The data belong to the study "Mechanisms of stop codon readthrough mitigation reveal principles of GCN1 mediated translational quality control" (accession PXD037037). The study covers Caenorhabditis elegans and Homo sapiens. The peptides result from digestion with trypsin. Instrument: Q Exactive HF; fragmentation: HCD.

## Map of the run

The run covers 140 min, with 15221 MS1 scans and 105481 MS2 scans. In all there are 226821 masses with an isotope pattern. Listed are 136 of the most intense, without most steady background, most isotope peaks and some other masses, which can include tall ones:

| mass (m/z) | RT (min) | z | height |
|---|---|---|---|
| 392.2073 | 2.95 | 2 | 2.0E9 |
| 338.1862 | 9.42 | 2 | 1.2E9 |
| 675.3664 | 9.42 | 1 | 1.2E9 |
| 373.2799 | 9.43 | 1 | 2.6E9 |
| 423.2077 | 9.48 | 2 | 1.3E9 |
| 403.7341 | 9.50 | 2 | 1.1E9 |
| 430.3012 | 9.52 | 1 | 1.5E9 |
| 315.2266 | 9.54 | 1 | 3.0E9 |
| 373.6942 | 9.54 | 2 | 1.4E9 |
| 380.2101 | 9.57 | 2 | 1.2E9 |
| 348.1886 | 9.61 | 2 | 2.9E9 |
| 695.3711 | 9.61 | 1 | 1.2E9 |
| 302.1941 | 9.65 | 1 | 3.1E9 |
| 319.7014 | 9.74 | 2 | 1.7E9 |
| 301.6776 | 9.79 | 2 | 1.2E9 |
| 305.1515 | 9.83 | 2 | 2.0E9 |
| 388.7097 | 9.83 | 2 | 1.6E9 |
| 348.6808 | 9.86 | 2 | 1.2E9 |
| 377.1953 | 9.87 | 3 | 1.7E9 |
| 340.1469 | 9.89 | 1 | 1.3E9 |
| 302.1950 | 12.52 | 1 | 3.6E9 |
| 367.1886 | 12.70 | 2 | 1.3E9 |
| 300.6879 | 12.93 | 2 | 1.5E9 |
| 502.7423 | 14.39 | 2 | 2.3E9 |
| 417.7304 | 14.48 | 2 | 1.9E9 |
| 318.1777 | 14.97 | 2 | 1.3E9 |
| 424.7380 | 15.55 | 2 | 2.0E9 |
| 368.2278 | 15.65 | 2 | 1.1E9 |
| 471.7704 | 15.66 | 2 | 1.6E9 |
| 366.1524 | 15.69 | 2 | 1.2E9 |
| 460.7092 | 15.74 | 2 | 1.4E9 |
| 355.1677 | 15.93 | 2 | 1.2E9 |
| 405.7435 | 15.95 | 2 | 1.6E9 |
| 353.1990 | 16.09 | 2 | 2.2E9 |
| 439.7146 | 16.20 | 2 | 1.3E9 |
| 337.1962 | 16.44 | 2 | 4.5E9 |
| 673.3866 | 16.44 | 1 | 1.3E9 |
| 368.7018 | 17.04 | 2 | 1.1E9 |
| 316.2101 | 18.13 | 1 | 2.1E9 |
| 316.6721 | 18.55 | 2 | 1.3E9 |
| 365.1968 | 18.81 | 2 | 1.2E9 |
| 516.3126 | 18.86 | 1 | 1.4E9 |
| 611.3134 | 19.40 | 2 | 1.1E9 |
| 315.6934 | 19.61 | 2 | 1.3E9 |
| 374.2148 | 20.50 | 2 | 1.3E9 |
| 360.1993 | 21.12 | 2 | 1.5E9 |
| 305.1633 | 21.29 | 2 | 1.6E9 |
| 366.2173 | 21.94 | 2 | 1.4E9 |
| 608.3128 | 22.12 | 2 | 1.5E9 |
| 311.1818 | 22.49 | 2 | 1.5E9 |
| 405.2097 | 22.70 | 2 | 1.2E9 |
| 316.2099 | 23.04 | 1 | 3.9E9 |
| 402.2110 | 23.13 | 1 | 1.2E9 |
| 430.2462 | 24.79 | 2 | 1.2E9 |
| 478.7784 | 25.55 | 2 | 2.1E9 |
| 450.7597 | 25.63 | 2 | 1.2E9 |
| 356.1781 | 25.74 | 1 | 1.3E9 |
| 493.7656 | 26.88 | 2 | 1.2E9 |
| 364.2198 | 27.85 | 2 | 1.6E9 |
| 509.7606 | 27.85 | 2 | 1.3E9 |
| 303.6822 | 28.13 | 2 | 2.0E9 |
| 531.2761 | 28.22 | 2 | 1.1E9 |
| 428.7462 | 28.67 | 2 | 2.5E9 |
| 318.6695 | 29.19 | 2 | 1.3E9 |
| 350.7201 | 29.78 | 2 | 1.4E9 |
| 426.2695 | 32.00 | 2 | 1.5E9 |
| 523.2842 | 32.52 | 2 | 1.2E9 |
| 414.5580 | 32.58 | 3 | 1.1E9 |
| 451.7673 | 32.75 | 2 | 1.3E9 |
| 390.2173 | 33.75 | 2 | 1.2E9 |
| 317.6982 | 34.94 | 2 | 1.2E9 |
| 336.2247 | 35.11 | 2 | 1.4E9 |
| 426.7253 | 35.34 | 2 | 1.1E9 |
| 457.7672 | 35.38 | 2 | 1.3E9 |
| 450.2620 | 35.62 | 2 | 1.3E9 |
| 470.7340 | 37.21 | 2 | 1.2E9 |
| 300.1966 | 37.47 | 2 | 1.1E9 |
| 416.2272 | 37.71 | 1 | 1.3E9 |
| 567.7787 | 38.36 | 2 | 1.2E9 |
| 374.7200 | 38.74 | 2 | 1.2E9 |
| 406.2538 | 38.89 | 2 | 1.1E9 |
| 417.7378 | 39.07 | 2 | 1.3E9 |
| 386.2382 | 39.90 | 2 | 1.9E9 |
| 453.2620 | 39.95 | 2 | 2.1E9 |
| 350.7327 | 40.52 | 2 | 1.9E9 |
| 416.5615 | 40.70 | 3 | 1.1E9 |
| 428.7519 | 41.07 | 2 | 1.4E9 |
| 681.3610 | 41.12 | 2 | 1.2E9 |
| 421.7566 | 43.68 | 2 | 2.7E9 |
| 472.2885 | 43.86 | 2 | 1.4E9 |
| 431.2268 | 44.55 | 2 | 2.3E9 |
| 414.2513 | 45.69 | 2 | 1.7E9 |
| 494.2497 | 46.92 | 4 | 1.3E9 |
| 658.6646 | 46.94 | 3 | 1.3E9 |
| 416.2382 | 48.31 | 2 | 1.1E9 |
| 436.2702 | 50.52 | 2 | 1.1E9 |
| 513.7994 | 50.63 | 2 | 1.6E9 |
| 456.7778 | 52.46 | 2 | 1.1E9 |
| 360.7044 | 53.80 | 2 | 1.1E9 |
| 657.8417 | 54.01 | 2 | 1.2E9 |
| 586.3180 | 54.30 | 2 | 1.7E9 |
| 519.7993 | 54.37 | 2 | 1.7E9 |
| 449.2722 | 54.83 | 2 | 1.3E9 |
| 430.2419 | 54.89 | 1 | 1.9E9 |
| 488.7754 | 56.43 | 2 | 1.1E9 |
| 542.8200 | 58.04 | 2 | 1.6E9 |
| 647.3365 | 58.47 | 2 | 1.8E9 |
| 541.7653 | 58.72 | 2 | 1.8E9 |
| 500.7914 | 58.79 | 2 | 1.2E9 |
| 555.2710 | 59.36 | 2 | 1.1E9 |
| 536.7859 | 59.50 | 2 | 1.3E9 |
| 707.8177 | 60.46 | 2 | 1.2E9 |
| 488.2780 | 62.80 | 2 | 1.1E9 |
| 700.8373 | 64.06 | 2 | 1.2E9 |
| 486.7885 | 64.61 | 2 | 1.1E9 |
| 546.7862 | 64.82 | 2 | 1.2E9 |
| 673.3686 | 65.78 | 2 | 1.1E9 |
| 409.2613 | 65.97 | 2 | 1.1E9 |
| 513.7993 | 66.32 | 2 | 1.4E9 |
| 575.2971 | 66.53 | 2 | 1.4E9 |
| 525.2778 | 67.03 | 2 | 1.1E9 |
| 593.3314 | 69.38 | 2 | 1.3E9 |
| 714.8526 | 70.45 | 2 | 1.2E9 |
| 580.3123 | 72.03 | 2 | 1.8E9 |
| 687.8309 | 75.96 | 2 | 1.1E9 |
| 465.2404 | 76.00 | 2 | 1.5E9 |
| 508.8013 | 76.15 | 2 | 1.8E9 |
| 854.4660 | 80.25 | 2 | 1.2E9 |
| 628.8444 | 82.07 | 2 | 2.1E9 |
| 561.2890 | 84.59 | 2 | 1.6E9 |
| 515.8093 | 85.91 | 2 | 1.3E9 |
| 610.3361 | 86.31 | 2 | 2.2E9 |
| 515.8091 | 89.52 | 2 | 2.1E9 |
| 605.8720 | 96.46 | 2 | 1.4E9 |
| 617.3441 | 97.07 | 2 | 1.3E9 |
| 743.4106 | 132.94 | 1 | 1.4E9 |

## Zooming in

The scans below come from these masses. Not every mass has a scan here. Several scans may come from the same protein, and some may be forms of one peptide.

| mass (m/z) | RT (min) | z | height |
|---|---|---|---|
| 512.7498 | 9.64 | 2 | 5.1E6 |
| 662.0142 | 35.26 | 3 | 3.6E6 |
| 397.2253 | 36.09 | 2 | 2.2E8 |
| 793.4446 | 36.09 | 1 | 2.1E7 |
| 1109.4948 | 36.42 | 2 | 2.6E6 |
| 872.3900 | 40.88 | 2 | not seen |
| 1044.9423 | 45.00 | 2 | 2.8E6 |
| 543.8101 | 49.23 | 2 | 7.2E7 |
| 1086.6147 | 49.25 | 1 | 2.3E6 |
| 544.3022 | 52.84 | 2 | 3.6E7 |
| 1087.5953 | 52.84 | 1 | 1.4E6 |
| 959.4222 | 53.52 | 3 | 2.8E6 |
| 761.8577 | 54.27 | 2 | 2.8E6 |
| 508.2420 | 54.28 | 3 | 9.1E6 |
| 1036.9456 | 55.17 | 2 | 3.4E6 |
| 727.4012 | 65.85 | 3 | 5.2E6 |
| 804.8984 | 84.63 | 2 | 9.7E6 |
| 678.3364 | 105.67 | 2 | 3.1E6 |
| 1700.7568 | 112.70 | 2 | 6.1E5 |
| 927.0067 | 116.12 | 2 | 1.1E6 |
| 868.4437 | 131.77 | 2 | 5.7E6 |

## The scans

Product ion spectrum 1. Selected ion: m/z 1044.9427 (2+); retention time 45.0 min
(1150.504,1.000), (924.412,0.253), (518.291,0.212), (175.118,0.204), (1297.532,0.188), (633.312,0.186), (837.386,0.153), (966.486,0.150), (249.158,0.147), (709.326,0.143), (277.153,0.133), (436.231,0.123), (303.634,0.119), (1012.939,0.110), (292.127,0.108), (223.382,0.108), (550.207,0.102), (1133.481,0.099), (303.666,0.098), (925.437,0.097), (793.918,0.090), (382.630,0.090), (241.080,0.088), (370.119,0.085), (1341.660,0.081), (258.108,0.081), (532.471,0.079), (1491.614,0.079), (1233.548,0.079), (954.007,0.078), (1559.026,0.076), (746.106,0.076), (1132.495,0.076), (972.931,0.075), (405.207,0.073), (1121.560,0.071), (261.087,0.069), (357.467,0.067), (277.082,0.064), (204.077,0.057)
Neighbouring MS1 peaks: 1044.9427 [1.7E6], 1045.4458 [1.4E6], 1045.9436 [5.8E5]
Peptide: IYQEEEM[+15.9949]PESGAGSEFNR (99%)
Assigned peaks:
175.118  y1 +R
436.231  y3 +FN
709.326  y6 +GSE
837.386  y8 +GA
924.412  y9 +S
1150.504  y11 +PE
1297.532  y12 +M[+15.9949]
277.153  b2 +IY
405.207  b3 +Q
1132.495  y11-H2O
1133.481  y11-NH3
1233.548  y12-CH4SO
249.158  a2
1012.939  p-CH4SO++
258.108  int QE
277.082  int EM[+15.9949]
292.127  int YQ

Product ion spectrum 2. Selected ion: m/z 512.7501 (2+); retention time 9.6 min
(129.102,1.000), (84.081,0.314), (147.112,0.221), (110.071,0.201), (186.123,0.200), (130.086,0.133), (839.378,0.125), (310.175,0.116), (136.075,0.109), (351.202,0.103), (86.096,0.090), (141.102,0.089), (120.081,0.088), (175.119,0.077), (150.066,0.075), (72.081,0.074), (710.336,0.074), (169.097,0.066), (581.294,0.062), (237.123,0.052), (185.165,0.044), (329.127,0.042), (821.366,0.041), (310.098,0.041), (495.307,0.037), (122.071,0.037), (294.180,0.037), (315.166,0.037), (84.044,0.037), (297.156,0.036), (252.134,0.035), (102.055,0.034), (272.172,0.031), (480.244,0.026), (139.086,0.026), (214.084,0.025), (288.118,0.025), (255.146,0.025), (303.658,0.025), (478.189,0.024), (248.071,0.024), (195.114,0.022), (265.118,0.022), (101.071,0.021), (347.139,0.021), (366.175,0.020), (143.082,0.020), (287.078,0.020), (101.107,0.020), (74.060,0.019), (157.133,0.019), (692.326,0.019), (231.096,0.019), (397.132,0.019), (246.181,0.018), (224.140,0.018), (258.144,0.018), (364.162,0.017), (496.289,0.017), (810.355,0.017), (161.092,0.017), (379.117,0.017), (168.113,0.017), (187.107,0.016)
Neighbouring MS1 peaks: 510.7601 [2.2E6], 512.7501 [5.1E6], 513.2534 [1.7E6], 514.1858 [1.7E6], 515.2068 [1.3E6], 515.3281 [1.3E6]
Peptide: GKEETEGFK (99%)
Assigned peaks:
147.112  y1 +K
294.180  y2 +F
351.202  y3 +G
480.244  y4 +E
581.294  y5 +T
710.336  y6 +E
839.378  y7 +E
186.123  b2 +GK
315.166  b3 +E
129.102  y1-H2O
130.086  y1-NH3
692.326  y6-H2O
821.366  y7-H2O
168.113  b2-H2O
169.097  b2-NH3
297.156  b3-H2O
288.118  int TEG
74.060  Imm-T
84.044  Imm-E-H2O
84.081  Imm-K-NH3
101.107  Imm-K
102.055  Imm-E
120.081  Imm-F

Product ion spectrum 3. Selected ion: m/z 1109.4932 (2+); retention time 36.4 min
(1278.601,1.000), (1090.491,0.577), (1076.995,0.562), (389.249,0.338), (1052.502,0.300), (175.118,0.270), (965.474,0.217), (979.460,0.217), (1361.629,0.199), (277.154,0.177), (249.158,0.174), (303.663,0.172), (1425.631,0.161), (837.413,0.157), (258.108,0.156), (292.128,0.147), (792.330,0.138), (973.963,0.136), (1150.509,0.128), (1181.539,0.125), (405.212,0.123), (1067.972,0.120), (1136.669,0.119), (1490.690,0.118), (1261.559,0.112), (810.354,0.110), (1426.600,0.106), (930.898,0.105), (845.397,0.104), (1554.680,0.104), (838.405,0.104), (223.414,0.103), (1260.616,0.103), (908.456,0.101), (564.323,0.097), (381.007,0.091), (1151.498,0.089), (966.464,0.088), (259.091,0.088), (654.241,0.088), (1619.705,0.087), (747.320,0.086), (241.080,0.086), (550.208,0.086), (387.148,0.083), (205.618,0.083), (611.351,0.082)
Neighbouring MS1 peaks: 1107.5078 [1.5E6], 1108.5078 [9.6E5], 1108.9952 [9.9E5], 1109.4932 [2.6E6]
Peptide: IYQEEEM[+15.9949]PESGAGSEFNRK selected as M+1 (99%)
Assigned peaks:
564.323  y4
837.413  y7 +GSE
908.456  y8 +A
965.474  y9 +G
1052.502  y10 +S
1181.539  y11 +E
1278.601  y12 +P
1425.631  y13 +M[+15.9949]
1554.680  y14 +E
277.154  b2 +IY
405.212  b3 +Q
792.330  b6 +EEE
1261.559  y12-NH3
1361.629  y13-CH4SO
249.158  a2
387.148  int QEE
550.208  int YQEE

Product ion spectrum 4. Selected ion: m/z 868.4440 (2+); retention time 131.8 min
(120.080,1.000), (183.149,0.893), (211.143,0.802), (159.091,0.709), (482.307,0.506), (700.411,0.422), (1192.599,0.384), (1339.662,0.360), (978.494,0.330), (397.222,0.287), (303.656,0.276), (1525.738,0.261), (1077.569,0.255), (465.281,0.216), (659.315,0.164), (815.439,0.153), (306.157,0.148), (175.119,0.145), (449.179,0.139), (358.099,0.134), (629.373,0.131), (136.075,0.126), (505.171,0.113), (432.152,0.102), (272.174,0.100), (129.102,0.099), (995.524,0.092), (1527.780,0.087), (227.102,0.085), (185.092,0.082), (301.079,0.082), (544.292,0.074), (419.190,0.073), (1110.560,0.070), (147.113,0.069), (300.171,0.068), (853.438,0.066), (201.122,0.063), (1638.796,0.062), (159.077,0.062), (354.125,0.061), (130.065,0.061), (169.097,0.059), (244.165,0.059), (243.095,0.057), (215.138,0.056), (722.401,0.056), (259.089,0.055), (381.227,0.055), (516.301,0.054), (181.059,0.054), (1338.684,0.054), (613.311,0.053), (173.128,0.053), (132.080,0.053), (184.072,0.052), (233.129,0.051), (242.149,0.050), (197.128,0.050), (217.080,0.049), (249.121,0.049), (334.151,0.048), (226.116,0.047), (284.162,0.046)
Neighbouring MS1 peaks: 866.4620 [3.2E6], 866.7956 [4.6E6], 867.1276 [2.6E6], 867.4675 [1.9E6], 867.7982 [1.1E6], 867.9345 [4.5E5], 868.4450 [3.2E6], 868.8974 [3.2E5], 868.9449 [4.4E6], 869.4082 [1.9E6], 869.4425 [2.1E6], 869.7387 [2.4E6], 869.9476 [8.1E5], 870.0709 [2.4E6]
Peptide: PLWFDVYDAFPPLR (99%)
Assigned peaks:
175.119  y1 +R
482.307  y4 +PPL
629.373  y5 +F
700.411  y6 +A
815.439  y7 +D
978.494  y8 +Y
1077.569  y9 +V
1192.599  y10 +D
1339.662  y11 +F
1525.738  y12 +W
211.143  b2 +PL
397.222  b3 +W
544.292  b4 +F
659.315  b5 +D
465.281  y4-NH3
183.149  a2
272.174  int LW-CO
300.171  int LW
306.157  int WF-CO
334.151  int WF
449.179  int WFD
120.080  Imm-F
136.075  Imm-Y
159.091  Imm-W

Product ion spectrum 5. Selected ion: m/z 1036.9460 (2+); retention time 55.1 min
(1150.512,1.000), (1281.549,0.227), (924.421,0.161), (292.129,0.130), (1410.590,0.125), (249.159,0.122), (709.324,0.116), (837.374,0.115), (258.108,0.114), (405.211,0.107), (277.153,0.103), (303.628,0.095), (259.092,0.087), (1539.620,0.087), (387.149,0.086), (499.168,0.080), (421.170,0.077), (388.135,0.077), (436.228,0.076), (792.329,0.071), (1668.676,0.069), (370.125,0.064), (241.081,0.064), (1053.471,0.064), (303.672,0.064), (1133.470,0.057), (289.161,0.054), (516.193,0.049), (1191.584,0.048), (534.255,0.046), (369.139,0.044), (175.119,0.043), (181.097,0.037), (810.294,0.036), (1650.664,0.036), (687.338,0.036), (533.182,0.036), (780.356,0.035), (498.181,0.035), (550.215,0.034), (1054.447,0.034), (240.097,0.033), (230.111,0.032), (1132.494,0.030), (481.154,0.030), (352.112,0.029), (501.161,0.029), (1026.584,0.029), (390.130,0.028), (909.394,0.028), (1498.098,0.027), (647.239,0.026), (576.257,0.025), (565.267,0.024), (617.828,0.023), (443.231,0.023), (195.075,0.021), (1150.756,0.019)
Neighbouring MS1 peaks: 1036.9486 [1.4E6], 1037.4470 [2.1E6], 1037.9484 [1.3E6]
Compared with scan 1, the neutral mass is about 15.99 Da lighter. Shared peaks include scan 1's b2, b3, y1, y3, y6, y8, y9 and y11. Moved by the same mass: scan 1's y12 to 1281.549.
Peptide: IYQEEEMPESGAGSEFNR (99%)
Assigned peaks:
175.119  y1 +R
289.161  y2 +N
436.228  y3 +F
565.267  y4 +E
709.324  y6 +GS
780.356  y7 +A
837.374  y8 +G
924.421  y9 +S
1053.471  y10 +E
1150.512  y11 +P
1281.549  y12 +M
1410.590  y13 +E
1539.620  y14 +E
1668.676  y15 +E
277.153  b2 +IY
405.211  b3 +Q
534.255  b4 +E
792.329  b6 +EE
1132.494  y11-H2O
1133.470  y11-NH3
1650.664  y15-H2O
249.159  a2
230.111  int QE-CO
240.097  int QE-H2O
241.081  int EE-H2O
258.108  int QE
259.092  int EE
292.129  int YQ
369.139  int QEE-H2O
370.125  int EEE-H2O
387.149  int QEE
388.135  int EEE
390.130  int EEM
421.170  int YQE
516.193  int QEEE
550.215  int YQEE

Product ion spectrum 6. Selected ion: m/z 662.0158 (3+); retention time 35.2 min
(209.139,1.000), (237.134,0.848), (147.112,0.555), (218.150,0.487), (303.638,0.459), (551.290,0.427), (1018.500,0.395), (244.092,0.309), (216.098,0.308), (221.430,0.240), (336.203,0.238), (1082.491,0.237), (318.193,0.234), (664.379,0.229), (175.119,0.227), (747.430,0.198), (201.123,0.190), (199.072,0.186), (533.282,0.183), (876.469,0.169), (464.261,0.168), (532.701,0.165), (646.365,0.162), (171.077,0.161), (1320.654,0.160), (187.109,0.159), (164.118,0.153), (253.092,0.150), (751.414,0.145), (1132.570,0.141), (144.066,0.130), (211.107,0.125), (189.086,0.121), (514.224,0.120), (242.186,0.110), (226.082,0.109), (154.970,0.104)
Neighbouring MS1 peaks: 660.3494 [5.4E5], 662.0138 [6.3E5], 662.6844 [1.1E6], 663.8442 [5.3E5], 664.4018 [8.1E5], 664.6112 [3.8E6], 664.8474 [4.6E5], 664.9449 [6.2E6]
Peptide: HVVQSISTQQEK[+58.0055]ETIAK (70%)
Assigned peaks:
147.112  y1 +K
218.150  y2 +A
747.430  y6
876.469  y7 +E
1132.570  y9 +QQ
1320.654  y11 +ST
237.134  b2 +HV
336.203  b3 +V
464.261  b4 +Q
551.290  b5 +S
664.379  b6 +I
751.414  b7 +S
201.123  y2-NH3
318.193  b3-H2O
533.282  b5-H2O
646.365  b6-H2O
209.139  a2
171.077  int ST-H2O
189.086  int ST
216.098  int QS

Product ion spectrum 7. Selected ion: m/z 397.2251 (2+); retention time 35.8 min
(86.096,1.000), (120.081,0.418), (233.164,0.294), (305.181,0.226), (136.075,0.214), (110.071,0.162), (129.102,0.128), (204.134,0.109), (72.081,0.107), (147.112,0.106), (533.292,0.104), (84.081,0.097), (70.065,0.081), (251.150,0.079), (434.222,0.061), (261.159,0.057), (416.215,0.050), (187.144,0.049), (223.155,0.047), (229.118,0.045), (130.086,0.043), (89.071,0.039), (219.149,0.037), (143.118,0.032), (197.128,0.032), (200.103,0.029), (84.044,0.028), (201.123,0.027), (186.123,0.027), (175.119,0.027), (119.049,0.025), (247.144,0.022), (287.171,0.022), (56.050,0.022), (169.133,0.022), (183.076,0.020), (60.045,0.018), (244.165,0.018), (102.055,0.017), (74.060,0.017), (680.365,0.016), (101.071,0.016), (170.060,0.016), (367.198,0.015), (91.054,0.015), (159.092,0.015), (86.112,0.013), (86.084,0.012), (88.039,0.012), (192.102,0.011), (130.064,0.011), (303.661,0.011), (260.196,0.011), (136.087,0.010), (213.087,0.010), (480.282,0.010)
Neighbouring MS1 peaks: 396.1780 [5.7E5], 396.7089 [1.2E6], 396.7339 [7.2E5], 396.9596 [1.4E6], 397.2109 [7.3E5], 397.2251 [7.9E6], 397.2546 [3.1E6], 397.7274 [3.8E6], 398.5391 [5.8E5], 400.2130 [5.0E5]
Peptide: LFVETGK (99%)
Assigned peaks:
147.112  y1 +K
204.134  y2 +G
305.181  y3 +T
434.222  y4 +E
533.292  y5 +V
680.365  y6 +F
261.159  b2 +LF
129.102  y1-H2O
130.086  y1-NH3
186.123  y2-H2O
287.171  y3-H2O
416.215  y4-H2O
233.164  a2
201.123  int VE-CO
219.149  int FV-CO
229.118  int VE
247.144  int FV
72.081  Imm-V
74.060  Imm-T
84.044  Imm-E-H2O
84.081  Imm-K-NH3
86.096  Imm-L/I
102.055  Imm-E
120.081  Imm-F

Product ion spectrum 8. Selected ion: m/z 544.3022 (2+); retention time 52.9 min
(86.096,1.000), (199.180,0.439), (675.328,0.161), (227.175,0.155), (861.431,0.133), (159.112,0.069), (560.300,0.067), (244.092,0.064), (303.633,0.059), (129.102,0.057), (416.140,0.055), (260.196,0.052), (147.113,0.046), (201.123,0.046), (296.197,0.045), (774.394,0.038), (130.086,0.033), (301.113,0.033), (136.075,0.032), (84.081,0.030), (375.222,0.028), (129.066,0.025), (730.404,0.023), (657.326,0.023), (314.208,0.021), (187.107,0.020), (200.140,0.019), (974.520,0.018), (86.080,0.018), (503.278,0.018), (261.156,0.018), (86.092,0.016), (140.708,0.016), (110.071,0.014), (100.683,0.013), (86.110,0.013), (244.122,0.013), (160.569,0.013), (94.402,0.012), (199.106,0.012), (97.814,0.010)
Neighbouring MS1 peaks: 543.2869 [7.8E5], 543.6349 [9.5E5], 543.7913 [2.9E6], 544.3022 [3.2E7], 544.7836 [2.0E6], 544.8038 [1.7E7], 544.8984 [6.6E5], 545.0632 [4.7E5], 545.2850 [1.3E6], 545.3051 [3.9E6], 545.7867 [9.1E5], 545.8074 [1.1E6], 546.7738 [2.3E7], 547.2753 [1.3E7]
Peptide: ILSVN[+0.9840]GQDLK (99%)
Assigned peaks:
147.113  y1 +K
260.196  y2 +L
375.222  y3 +D
503.278  y4 +Q
560.300  y5 +G
675.328  y6 +N[+0.9840]
774.394  y7 +V
861.431  y8 +S
974.520  y9 +L
227.175  b2 +IL
314.208  b3 +S
129.102  y1-H2O
130.086  y1-NH3
657.326  y6-H2O
296.197  b3-H2O
199.180  a2
159.112  int SV-CO
187.107  int SV
201.123  int LS
244.092  int QD
301.113  int N[+0.9840]GQ
416.140  int N[+0.9840]GQD
84.081  Imm-K-NH3
86.096  Imm-L/I

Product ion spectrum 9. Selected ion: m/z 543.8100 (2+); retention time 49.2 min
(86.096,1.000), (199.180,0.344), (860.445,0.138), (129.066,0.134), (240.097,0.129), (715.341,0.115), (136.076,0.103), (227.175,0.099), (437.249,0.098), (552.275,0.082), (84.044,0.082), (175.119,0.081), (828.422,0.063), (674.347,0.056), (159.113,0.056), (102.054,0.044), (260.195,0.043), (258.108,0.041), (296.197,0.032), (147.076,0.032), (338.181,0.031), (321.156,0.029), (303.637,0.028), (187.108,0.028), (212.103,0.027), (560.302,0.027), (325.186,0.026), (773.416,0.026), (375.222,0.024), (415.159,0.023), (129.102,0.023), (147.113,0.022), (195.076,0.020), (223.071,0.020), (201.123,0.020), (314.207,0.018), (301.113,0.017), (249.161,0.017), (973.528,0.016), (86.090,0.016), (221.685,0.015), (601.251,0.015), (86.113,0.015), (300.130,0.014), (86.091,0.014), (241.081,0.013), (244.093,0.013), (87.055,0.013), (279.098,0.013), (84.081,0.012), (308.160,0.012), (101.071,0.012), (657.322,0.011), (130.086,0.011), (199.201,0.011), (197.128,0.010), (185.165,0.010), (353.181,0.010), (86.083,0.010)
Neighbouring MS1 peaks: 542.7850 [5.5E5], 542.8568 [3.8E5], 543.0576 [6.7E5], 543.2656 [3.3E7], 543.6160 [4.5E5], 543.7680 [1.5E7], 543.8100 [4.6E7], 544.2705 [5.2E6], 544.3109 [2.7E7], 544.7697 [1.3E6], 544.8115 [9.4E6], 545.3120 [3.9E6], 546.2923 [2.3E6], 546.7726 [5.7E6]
Compared with scan 8, the neutral mass is about 0.98 Da lighter. Recurring here: that scan's b2, b3, y1, y2, y3 and y5. Moved by the same mass: scan 8's y6 to 674.347, y7 to 773.416, y8 to 860.445, y9 to 973.528.
Peptide: ILSVNGQDLK (99%)
Assigned peaks:
147.113  y1 +K
260.195  y2 +L
375.222  y3 +D
560.302  y5 +GQ
674.347  y6 +N
773.416  y7 +V
860.445  y8 +S
973.528  y9 +L
227.175  b2 +IL
314.207  b3 +S
129.102  y1-H2O
130.086  y1-NH3
657.322  y6-NH3
296.197  b3-H2O
199.180  a2
159.113  int SV-CO
187.108  int SV
201.123  int LS
244.093  int QD
300.130  int NGQ
301.113  int GQD
415.159  int NGQD
84.044  Imm-Q-NH3
84.081  Imm-K-NH3
86.096  Imm-L/I
87.055  Imm-N
101.071  Imm-Q
Apparently also in the isolation window: EQIYDVYR (2+), giving y1 175.119, b2 258.108, y2 338.181, y3 437.249, y4 552.275, y5 715.341, y6 828.422

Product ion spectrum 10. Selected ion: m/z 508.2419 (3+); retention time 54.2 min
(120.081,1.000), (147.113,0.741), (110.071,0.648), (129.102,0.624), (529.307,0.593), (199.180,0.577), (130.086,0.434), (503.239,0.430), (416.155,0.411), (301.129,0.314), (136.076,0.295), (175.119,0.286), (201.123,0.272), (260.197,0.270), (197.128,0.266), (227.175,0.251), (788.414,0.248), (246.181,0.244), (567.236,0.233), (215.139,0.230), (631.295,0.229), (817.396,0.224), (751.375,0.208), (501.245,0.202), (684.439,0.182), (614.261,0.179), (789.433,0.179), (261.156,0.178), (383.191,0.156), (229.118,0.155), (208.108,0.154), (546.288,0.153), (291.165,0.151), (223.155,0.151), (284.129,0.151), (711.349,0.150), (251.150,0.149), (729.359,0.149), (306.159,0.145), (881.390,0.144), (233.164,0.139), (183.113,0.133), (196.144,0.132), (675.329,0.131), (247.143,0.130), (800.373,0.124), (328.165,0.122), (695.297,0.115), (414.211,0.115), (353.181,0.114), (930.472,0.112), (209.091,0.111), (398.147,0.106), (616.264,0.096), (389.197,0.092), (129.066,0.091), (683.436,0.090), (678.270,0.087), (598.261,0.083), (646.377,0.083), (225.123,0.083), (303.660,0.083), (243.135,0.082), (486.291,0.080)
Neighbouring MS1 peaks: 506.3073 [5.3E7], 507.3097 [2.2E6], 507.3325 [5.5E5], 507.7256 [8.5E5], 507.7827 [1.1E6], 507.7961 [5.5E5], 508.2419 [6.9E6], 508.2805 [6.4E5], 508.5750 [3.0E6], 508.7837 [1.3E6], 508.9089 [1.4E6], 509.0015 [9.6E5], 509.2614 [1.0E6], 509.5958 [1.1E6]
Peptide: LDYHISVQNM[+15.9949]MR (90%); or LDYHISVQNMM[+15.9949]R (5%)
Too few site-determining ions to place the modification firmly.
Assigned peaks, taking the likeliest candidate:
175.119  y1 +R
306.159  y2 +M
567.236  y4 +NM[+15.9949]
695.297  y5 +Q
881.390  y7 +SV
229.118  b2 +LD
729.359  b6
389.197  y3-CH4SO
503.239  y4-CH4SO
631.295  y5-CH4SO
678.270  y5-NH3
817.396  y7-CH4SO
711.349  b6-H2O
201.123  a2
110.071  Imm-H
136.076  Imm-Y

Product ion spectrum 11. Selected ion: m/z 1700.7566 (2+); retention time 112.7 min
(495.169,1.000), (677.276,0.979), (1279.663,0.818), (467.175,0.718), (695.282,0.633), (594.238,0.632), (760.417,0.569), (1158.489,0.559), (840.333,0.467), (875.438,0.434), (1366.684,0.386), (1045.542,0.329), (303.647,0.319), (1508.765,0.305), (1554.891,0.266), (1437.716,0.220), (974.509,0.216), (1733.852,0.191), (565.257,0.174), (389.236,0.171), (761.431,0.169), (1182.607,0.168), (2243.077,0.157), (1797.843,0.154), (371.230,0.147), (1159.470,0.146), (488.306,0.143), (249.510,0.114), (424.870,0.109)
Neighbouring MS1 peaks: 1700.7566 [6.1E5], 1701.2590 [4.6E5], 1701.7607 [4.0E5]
Peptide: C[+57.0215]FGFVTYSNVEEADAAMAASPHAVDGNTVELK (90%)
Assigned peaks:
389.236  y3 +ELK
488.306  y4 +V
760.417  y7 +GNT
875.438  y8 +D
974.509  y9 +V
1045.542  y10 +A
1182.607  y11 +H
1279.663  y12 +P
1366.684  y13 +S
1437.716  y14 +A
1508.765  y15 +A
371.230  y3-H2O
1158.489  b10-NH3

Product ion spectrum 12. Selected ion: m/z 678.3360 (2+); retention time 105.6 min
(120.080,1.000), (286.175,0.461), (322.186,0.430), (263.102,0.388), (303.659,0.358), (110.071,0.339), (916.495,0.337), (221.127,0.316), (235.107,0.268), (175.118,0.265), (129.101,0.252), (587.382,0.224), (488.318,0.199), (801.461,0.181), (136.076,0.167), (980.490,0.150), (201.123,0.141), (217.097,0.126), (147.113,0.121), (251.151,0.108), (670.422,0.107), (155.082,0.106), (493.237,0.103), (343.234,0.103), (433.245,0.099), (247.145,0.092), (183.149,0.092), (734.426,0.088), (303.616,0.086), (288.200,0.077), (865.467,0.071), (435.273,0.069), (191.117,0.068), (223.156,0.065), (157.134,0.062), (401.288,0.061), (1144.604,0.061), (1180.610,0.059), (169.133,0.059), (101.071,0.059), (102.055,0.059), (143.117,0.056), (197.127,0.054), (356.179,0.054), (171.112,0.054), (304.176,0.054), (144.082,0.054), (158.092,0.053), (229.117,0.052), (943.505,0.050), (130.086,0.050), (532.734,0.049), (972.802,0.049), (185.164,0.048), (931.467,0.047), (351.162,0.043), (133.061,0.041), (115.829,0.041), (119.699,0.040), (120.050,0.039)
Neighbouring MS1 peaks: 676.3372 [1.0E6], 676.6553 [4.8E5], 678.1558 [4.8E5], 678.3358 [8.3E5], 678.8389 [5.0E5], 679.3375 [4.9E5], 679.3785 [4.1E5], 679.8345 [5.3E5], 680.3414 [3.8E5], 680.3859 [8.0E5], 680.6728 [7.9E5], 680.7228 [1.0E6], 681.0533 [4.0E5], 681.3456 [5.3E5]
Peptide: FDIDMM[+15.9949]VSLLR (90%); or FDIDM[+15.9949]MVSLLR (10%)
Too few site-determining ions to place the modification firmly.
Assigned peaks, taking the likeliest candidate:
175.118  y1 +R
288.200  y2 +L
401.288  y3 +L
488.318  y4 +S
587.382  y5 +V
734.426  y6 +M[+15.9949]
865.467  y7 +M
980.490  y8 +D
263.102  b2 +FD
158.092  y1-NH3
670.422  y6-CH4SO
801.461  y7-CH4SO
916.495  y8-CH4SO
1144.604  y10-CH4SO
235.107  a2
120.080  Imm-F

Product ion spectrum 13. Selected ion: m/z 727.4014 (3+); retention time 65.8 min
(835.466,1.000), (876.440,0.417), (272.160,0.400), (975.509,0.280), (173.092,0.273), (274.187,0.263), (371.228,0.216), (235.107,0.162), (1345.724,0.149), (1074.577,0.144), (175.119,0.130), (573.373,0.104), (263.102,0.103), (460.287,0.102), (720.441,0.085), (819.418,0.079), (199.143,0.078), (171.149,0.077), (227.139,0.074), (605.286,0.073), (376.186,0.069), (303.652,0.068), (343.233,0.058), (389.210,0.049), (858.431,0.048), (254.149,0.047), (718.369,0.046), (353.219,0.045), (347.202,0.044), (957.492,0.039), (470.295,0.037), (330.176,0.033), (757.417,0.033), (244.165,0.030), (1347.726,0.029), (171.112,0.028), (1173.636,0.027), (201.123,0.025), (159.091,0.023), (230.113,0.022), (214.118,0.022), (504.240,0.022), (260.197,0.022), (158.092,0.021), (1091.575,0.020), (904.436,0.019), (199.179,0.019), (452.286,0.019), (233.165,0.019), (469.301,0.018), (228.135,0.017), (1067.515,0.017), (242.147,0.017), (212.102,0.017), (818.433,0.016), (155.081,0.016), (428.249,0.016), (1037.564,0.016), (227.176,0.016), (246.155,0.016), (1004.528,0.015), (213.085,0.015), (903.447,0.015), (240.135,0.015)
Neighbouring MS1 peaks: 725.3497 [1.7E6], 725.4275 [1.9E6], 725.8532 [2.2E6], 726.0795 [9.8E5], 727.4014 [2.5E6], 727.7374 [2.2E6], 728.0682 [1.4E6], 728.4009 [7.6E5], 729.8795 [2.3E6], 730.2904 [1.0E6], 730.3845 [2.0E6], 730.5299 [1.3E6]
Peptide: unassigned

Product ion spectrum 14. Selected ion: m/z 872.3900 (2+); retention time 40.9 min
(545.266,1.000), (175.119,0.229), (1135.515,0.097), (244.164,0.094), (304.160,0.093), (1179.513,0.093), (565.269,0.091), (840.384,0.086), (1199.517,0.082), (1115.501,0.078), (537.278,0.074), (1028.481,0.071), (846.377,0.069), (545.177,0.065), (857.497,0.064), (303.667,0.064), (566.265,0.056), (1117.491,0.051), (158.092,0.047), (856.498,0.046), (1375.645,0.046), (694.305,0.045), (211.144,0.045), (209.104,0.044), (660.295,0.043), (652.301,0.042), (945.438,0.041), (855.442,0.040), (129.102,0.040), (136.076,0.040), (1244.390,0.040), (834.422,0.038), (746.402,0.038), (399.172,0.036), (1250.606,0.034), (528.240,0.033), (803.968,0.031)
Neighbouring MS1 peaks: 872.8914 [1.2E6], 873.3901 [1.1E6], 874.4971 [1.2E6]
Peptide: LGGEAHSM[+15.9949]VWDPSGER (99%)
Assigned peaks:
175.119  y1 +R
304.160  y2 +E
545.266  y5 +PSG
660.295  y6 +D
846.377  y7 +W
945.438  y8 +V
1179.513  y10 +SM[+15.9949]
694.305  y12++ +AH
565.269  b6
652.301  b7 +S
1199.517  b11
158.092  y1-NH3
528.240  y5-NH3
1028.481  y9-CH4SO
1135.515  b11-CH4SO
537.278  a6
209.104  int AH

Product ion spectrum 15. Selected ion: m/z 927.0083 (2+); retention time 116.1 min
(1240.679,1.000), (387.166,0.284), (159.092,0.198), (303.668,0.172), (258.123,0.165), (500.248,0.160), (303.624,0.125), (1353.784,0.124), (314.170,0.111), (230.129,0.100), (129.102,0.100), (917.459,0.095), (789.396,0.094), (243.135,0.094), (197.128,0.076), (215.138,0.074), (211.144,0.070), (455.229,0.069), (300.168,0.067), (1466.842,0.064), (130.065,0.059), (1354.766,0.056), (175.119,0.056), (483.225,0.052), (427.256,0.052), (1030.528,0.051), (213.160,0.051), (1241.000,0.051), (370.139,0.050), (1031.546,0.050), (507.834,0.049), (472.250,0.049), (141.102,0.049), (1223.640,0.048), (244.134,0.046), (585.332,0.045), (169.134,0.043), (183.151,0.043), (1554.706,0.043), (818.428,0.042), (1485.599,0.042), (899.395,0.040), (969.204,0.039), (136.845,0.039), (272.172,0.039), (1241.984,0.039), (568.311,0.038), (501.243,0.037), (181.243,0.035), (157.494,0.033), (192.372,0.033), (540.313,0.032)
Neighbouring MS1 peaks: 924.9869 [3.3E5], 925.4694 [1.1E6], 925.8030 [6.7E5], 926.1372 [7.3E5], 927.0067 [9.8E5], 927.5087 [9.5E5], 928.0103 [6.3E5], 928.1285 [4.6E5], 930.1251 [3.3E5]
Peptide: WAELLPLLQQC[+57.0215]QVVR (99%)
Assigned peaks:
175.119  y1 +R
789.396  y6
917.459  y7 +Q
1030.528  y8 +L
1240.679  y10 +PL
1353.784  y11 +L
1466.842  y12 +L
258.123  b2 +WA
387.166  b3 +E
500.248  b4 +L
1223.640  y10-NH3
230.129  a2
472.250  a4
183.151  int LP-CO
211.144  int LP
215.138  int EL-CO
243.135  int EL
314.170  int AEL
427.256  int AELL
159.092  Imm-W

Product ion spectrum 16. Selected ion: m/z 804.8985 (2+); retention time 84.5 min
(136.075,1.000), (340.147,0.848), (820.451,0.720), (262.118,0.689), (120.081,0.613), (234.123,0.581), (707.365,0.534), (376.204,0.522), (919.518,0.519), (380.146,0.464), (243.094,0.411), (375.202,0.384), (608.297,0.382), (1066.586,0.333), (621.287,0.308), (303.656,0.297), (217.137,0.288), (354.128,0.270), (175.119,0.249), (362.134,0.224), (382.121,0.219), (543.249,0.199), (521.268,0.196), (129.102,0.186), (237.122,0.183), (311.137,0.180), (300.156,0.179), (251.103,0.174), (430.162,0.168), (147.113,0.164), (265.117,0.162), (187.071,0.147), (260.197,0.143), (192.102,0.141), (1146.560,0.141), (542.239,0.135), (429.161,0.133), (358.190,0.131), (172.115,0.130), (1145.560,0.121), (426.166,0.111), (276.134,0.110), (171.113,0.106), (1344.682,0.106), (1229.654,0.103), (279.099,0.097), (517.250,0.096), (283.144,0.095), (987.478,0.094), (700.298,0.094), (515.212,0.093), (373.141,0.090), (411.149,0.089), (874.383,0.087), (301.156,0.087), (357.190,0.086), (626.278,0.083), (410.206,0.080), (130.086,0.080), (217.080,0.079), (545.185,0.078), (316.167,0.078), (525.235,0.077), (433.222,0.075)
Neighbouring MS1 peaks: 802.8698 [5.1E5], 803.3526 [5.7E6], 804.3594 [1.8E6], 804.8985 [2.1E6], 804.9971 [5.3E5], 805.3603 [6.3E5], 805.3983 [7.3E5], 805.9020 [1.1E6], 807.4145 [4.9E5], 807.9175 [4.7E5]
Peptide: YTDYFVIVSGTSTR (99%)
Assigned peaks:
175.119  y1 +R
521.268  y5
608.297  y6 +S
707.365  y7 +V
820.451  y8 +I
919.518  y9 +V
1066.586  y10 +F
1229.654  y11 +Y
1344.682  y12 +D
265.117  b2 +YT
380.146  b3 +D
1145.560  b10
362.134  b3-H2O
237.122  a2
410.206  int YFV
426.166  int DYF
525.235  int DYFV
120.081  Imm-F
136.075  Imm-Y
1146.560  b10 isotope

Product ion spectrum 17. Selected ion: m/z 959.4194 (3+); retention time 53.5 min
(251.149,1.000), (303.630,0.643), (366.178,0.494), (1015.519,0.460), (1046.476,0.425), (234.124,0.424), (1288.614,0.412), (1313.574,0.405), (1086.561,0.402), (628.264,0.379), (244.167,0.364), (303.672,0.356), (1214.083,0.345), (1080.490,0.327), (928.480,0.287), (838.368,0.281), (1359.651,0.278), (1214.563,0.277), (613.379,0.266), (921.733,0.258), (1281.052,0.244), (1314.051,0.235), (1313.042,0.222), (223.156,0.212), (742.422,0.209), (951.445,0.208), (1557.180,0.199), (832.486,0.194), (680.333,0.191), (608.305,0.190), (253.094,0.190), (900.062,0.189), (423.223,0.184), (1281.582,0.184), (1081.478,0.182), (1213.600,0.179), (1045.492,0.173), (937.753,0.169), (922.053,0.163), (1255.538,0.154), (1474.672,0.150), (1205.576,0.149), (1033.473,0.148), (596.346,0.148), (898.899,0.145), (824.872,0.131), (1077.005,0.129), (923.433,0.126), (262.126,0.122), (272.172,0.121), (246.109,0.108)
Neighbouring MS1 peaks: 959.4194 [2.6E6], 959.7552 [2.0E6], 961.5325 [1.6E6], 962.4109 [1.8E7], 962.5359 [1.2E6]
Peptide: IHDLEDDLEM[+15.9949]SSDASDASGEEGGRVPK selected as M+1 (99%)
Assigned peaks:
244.167  y2 +PK
613.379  y6
742.422  y7 +E
928.480  y9 +GE
1015.519  y10 +S
1086.561  y11 +A
1288.614  y13 +SD
1359.651  y14 +A
680.333  y14++
1474.672  y15 +D
824.872  y17++ +SS
1255.538  y24++
1313.042  y25++ +D
251.149  b2 +IH
366.178  b3 +D
608.305  b5 +LE
838.368  b7 +DD
951.445  b8 +L
1080.490  b9 +E
596.346  y6-NH3
223.156  a2
937.753  p-CH4SO+++
253.094  int HD

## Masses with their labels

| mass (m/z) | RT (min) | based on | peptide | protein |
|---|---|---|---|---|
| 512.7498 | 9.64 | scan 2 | GKEETEGFK | CDC73 |
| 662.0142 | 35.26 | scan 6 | HVVQSISTQQEK[+58.0055]ETIAK (uncertain) | ATP5PB, if the peptide is right |
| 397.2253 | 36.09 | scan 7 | LFVETGK | MRPS23 |
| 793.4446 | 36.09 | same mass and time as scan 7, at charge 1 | LFVETGK | MRPS23 |
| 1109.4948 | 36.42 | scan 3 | IYQEEEM[+15.9949]PESGAGSEFNRK selected as M+1 | GTF2F1 |
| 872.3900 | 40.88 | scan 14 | LGGEAHSM[+15.9949]VWDPSGER | AAAS |
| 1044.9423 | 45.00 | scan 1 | IYQEEEM[+15.9949]PESGAGSEFNR | GTF2F1 |
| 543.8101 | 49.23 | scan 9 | ILSVNGQDLK | SYNJ2BP |
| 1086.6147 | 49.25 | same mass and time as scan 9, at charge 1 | ILSVNGQDLK | SYNJ2BP |
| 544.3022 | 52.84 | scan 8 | ILSVN[+0.9840]GQDLK | SYNJ2BP |
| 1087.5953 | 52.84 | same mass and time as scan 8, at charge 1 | ILSVN[+0.9840]GQDLK | SYNJ2BP |
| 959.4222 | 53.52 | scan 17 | IHDLEDDLEM[+15.9949]SSDASDASGEEGGRVPK selected as M+1 | GTF2F1 |
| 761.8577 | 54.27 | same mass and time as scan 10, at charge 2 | LDYHISVQNM[+15.9949]MR (site uncertain) | ATP5PB |
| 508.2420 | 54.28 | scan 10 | LDYHISVQNM[+15.9949]MR (site uncertain) | ATP5PB |
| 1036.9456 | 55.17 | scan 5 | IYQEEEMPESGAGSEFNR | GTF2F1 |
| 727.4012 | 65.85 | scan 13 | no label | - |
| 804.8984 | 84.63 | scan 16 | YTDYFVIVSGTSTR | MALSU1 |
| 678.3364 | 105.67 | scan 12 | FDIDMM[+15.9949]VSLLR (site uncertain) | MALSU1 |
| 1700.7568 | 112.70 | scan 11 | C[+57.0215]FGFVTYSNVEEADAAMAASPHAVDGNTVELK | HNRNPA0 |
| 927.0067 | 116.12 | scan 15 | WAELLPLLQQC[+57.0215]QVVR | RNH1 |
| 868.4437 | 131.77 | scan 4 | PLWFDVYDAFPPLR | MRPS23 |

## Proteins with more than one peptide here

- Scans 1, 3, 5 and 17: 3 peptides of General transcription factor IIF subunit 1 (GTF2F1, P35269, Homo sapiens). These scans cover residues 56-74 and 207-233 of its 517 residues.
- Scans 4 and 7: 2 peptides of Small ribosomal subunit protein mS23 (MRPS23, Q9Y3D9, Homo sapiens). These scans cover residues 29-42 and 117-123 of its 190 residues.
- Scans 12 and 16: 2 peptides of Mitochondrial assembly of ribosomal large subunit protein 1 (MALSU1, Q96EH3, Homo sapiens). These scans cover residues 92-102 and 120-133 of its 234 residues.